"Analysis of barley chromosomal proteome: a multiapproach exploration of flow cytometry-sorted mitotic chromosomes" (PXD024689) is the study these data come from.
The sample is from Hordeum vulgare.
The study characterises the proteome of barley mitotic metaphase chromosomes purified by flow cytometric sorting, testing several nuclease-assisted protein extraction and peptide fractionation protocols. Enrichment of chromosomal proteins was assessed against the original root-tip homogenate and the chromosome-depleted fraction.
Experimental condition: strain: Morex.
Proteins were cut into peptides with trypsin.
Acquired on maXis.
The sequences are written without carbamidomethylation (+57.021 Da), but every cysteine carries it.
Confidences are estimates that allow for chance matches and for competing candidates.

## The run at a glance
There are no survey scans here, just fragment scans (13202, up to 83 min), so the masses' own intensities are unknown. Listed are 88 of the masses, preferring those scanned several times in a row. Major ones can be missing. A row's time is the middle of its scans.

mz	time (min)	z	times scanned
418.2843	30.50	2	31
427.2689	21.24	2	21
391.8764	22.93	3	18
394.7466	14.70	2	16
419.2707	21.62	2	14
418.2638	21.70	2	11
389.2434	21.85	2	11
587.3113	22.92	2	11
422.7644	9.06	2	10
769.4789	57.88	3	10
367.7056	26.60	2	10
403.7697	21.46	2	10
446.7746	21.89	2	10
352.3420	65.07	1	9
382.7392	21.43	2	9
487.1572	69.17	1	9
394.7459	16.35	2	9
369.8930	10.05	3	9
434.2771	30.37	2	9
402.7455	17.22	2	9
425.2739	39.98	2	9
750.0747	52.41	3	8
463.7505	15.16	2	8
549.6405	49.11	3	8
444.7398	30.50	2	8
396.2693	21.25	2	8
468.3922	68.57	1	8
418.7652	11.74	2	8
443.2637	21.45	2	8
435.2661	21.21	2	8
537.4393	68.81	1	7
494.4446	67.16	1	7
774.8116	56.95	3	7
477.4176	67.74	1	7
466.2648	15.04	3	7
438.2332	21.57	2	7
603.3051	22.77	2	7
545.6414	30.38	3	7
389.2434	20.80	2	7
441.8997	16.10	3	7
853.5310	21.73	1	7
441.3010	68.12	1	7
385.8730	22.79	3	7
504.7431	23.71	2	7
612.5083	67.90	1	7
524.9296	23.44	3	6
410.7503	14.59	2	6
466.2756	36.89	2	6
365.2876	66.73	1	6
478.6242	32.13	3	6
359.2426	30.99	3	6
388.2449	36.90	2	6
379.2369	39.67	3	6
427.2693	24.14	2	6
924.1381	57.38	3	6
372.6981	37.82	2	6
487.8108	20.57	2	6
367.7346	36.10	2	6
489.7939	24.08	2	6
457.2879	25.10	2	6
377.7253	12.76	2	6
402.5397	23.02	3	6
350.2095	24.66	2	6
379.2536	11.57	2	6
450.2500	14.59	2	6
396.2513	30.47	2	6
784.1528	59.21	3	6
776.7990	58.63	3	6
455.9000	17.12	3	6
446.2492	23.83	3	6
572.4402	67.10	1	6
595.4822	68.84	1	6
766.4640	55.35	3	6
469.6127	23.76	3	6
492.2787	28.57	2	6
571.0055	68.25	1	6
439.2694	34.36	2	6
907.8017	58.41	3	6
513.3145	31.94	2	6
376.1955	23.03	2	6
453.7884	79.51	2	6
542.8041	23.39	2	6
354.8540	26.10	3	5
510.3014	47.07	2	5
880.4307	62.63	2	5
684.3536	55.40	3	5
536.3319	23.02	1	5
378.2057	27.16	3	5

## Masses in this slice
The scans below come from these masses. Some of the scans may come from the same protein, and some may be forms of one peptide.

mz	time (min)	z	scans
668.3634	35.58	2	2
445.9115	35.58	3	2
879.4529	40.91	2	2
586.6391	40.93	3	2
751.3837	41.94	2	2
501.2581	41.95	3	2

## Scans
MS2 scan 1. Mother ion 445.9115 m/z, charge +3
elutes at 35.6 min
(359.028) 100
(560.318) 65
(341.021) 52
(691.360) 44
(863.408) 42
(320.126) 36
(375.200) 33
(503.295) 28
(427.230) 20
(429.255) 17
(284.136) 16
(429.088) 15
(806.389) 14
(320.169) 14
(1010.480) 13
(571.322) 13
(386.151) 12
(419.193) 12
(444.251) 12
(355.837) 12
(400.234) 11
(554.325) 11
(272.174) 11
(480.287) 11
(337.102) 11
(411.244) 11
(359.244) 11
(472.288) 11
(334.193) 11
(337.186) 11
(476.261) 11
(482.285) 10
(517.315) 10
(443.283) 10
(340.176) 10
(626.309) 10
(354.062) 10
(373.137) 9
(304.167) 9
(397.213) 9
Top hit: IIVFGDMGKAER
Assignment confidence: secure, 99%
Assignments:
304.167  y2+
375.200  y3+
503.295  y4+
560.318  y5+
691.360  y6+
806.389  y7+
863.408  y8+
1010.480  y9+
320.126  internal-FGD
419.193  internal-VFGD

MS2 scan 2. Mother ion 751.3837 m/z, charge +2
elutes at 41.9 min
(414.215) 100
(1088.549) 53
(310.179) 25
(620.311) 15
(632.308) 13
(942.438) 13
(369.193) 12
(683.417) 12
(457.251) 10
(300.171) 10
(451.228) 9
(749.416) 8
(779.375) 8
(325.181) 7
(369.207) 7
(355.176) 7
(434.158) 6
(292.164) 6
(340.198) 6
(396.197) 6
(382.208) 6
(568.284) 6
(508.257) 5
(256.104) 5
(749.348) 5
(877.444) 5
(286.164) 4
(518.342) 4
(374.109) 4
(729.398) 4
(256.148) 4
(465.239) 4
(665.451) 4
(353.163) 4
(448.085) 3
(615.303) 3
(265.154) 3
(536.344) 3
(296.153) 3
Top hit: NLWPNKEYFYK
Assignment confidence: secure, 99%
Assignments:
310.179  y2+
457.251  y3+
620.311  y4+
749.348  y5+
877.444  y6+
1088.549  y8+
414.215  b3+
300.171  internal-LW
340.198  internal-PNK
632.308  internal-PNKEY
779.375  internal-PNKEYF

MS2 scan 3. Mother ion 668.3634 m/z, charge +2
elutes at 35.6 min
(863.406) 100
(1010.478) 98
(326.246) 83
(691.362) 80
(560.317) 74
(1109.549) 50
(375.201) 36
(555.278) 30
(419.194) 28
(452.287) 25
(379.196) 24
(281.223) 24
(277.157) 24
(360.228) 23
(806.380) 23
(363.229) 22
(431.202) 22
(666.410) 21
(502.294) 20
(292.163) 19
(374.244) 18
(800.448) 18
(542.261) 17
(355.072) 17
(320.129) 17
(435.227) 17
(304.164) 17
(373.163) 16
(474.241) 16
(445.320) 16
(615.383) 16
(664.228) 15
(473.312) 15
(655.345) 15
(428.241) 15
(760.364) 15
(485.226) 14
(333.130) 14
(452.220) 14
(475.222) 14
The same neutral mass as scan 1, at another charge and at about the same time. Shared peaks include scan 1's y2+, y3+, y5+, y6+, y7+, y8+ and y9+.
Top hit: IIVFGDMGKAER
Assignment confidence: secure, 99%
Assignments:
304.164  y2+
375.201  y3+
560.317  y5+
691.362  y6+
806.380  y7+
863.406  y8+
1010.478  y9+
1109.549  y10+
555.278  y10++
326.246  b3+
473.312  b4+
445.320  a4+
360.228  internal-IVF
419.194  internal-VFGD

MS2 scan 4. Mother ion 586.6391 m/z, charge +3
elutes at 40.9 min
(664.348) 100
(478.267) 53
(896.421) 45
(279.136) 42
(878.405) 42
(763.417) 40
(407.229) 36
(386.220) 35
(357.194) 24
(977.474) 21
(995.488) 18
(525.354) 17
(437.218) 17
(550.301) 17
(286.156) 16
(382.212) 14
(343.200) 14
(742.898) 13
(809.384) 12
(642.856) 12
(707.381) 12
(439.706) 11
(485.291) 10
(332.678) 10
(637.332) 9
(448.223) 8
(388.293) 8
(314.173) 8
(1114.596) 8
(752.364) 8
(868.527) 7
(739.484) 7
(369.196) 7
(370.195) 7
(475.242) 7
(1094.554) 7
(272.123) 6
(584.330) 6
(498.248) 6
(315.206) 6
Top hit: IGHELSDGSVVWAKPY
Assignment confidence: secure, 99%
Assignments:
279.136  y2+
407.229  y3+
478.267  y4+
664.348  y5+
332.678  y5++
763.417  y6+
382.212  y6++
437.218  b4+
550.301  b5+
637.332  b6+
752.364  b7+
809.384  b8+
896.421  b9+
995.488  b10+
498.248  b10++
1094.554  b11+
878.405  b9-H2O+
439.706  b9-H2O++
977.474  b10-H2O+
286.156  internal-VW
343.200  internal-GSVV
357.194  internal-VWA
386.220  internal-WAK
485.291  internal-VWAK

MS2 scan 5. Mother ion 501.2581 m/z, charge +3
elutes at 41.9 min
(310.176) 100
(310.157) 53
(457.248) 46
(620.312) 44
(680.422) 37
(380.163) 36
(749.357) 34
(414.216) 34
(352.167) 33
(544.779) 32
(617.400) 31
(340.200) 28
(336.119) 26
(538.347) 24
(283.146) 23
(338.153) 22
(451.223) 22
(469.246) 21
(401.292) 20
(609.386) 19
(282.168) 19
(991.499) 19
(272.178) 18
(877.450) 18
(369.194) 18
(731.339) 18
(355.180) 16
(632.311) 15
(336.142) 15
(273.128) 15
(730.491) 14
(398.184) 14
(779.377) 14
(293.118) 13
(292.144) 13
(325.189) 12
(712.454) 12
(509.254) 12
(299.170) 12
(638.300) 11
The same neutral mass as scan 2, at another charge and at about the same time. Shared peaks include that scan's b3+, y2+, y3+, y4+, y5+ and y6+.
Top hit: NLWPNKEYFYK
Assignment confidence: secure, 99%
Assignments:
310.176  y2+
457.248  y3+
620.312  y4+
749.357  y5+
877.450  y6+
991.499  y7+
544.779  y8++
414.216  b3+
731.339  y5-H2O+
340.200  internal-PNK
398.184  internal-WPN
469.246  internal-PNKE
632.311  internal-PNKEY
779.377  internal-PNKEYF

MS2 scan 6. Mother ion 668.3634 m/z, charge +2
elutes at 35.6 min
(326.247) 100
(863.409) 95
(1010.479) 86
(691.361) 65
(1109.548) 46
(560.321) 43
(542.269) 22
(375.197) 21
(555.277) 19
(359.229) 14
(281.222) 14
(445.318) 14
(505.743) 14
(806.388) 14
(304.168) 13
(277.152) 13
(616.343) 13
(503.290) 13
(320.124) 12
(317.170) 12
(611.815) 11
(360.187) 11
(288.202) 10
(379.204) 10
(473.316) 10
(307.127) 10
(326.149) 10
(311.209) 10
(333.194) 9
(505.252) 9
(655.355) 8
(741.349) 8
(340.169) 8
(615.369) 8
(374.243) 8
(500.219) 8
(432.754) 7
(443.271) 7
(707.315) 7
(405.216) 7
Same precursor as scan 3 and at about the same time. Shared peaks include scan 3's y3+, y5+, y6+, y7+, y8+, y9+, y10+ and y10++.
Top hit: IIVFGDMGKAER
Assignment confidence: secure, 99%
Assignments:
375.197  y3+
560.321  y5+
691.361  y6+
806.388  y7+
863.409  y8+
1010.479  y9+
505.743  y9++
1109.548  y10+
555.277  y10++
611.815  y11++
326.247  b3+
473.316  b4+
445.318  a4+
304.168  internal-VFG
320.124  internal-FGD

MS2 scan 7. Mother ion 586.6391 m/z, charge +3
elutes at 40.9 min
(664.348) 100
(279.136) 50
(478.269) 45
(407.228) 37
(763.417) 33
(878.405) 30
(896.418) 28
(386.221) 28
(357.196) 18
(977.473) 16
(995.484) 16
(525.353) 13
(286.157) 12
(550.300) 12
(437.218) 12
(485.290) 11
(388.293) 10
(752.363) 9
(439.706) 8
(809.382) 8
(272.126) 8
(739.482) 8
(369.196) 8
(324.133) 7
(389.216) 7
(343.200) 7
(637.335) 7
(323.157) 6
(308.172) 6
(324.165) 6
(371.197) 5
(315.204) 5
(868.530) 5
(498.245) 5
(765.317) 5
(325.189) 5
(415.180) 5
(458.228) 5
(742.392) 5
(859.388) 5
The same precursor as scan 4 and at about the same time. Recurring here: that scan's b9+, b10+, b10++, y2+, y3+, y4+, y5+ and y6+.
Top hit: IGHELSDGSVVWAKPY
Assignment confidence: secure, 99%
Assignments:
279.136  y2+
407.228  y3+
478.269  y4+
664.348  y5+
763.417  y6+
308.172  b3+
437.218  b4+
550.300  b5+
637.335  b6+
752.363  b7+
809.382  b8+
896.418  b9+
995.484  b10+
498.245  b10++
324.165  y5-NH3++
878.405  b9-H2O+
439.706  b9-H2O++
977.473  b10-H2O+
286.157  internal-VW
324.133  internal-GHE
343.200  internal-GSVV
357.196  internal-VWA
386.221  internal-WAK
485.290  internal-VWAK

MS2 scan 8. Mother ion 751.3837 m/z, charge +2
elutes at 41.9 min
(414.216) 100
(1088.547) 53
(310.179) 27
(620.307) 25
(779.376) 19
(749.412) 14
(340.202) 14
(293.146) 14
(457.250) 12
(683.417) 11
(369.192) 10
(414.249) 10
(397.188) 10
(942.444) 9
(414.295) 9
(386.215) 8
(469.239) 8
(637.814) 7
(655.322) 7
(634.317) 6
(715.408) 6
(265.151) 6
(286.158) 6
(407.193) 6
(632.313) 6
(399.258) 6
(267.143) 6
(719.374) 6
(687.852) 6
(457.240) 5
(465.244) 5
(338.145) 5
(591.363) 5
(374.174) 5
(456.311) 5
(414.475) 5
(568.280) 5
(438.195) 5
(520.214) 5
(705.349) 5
The same precursor as scan 2 and at about the same time. The peaks in common include scan 2's b3+, y2+, y3+, y4+ and y8+.
Top hit: NLWPNKEYFYK
Assignment confidence: secure, 99%
Assignments:
310.179  y2+
457.240  y3+
620.307  y4+
1088.547  y8+
637.814  y9++
414.216  b3+
293.146  y2-NH3+
397.188  b3-NH3+
386.215  a3+
469.239  internal-PNKE
568.280  internal-KEYF
779.376  internal-PNKEYF

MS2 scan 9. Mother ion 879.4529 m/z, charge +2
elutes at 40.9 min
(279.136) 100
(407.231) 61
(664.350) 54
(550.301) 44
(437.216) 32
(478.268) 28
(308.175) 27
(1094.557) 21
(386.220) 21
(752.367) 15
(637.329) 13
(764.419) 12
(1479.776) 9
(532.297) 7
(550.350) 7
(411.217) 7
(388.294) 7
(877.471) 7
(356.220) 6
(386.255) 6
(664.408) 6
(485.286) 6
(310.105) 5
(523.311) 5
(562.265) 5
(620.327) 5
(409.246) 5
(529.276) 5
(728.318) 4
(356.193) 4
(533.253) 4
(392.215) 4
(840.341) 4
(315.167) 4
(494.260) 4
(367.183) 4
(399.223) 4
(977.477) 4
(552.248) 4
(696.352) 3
Same neutral mass as scan 4, in a different charge state and at about the same time. Shared peaks include scan 4's b5+, b6+, b7+, b11+, y2+, y3+, y4+ and y5+.
Top hit: IGHELSDGSVVWAKPY
Assignment confidence: secure, 99%
Assignments:
279.136  y2+
407.231  y3+
478.268  y4+
664.350  y5+
308.175  b3+
437.216  b4+
550.301  b5+
637.329  b6+
752.367  b7+
1094.557  b11+
1479.776  b14+
532.297  b5-H2O+
977.477  b10-H2O+
386.220  internal-WAK

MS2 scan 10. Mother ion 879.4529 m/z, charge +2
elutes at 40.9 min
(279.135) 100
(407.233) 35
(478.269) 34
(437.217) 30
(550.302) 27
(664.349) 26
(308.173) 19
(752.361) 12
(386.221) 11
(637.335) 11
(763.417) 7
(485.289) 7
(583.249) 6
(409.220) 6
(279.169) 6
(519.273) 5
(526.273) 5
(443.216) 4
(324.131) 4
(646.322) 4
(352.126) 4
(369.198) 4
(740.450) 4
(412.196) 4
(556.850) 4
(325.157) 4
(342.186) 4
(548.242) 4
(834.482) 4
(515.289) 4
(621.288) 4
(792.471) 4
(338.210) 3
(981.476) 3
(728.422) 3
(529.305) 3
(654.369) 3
Same precursor as scan 9 and at about the same time. Shared peaks include scan 9's b4+, b5+, b6+, b7+, y2+, y3+, y4+ and y5+.
Top hit: IGHELSDGSVVWAKPY
Assignment confidence: secure, 99%
Assignments:
279.135  y2+
407.233  y3+
478.269  y4+
664.349  y5+
763.417  y6+
308.173  b3+
437.217  b4+
550.302  b5+
637.335  b6+
752.361  b7+
409.220  a4+
324.131  internal-GHE
386.221  internal-WAK
485.289  internal-VWAK

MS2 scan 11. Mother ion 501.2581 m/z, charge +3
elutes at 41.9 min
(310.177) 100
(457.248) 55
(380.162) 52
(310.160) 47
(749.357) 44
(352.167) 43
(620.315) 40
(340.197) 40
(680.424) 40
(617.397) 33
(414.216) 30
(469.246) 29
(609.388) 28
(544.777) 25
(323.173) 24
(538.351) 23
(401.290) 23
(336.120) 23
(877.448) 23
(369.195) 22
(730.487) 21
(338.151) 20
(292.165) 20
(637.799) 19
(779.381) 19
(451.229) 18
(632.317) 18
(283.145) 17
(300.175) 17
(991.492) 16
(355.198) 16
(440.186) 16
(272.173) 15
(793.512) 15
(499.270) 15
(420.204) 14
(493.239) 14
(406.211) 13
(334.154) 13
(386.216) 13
The same precursor as scan 5 and at about the same time. The peaks in common include scan 5's b3+, y2+, y3+, y4+, y5+, y6+, y7+ and y8++.
Top hit: NLWPNKEYFYK
Assignment confidence: secure, 99%
Assignments:
310.177  y2+
457.248  y3+
620.315  y4+
749.357  y5+
877.448  y6+
991.492  y7+
544.777  y8++
414.216  b3+
292.165  y2-H2O+
386.216  a3+
340.197  internal-PNK
440.186  internal-EYF
469.246  internal-PNKE
779.381  internal-PNKEYF

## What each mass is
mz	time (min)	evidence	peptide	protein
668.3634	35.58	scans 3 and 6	IIVFGDMGKAER	Purple acid phosphatase (F2D8A5)
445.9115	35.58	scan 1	IIVFGDMGKAER	Purple acid phosphatase (F2D8A5)
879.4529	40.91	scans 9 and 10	IGHELSDGSVVWAKPY	Purple acid phosphatase (F2D8A5)
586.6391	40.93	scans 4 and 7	IGHELSDGSVVWAKPY	Purple acid phosphatase (F2D8A5)
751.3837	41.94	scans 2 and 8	NLWPNKEYFYK	Purple acid phosphatase (F2D8A5)
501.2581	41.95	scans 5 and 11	NLWPNKEYFYK	Purple acid phosphatase (F2D8A5)

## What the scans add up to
- Scans 1, 2, 3, 4, 5, 6, 7, 8, 9, 10 and 11: 3 peptides of Purple acid phosphatase (F2D8A5). These scans cover residues 252-278 and 294-305 of its 617 residues.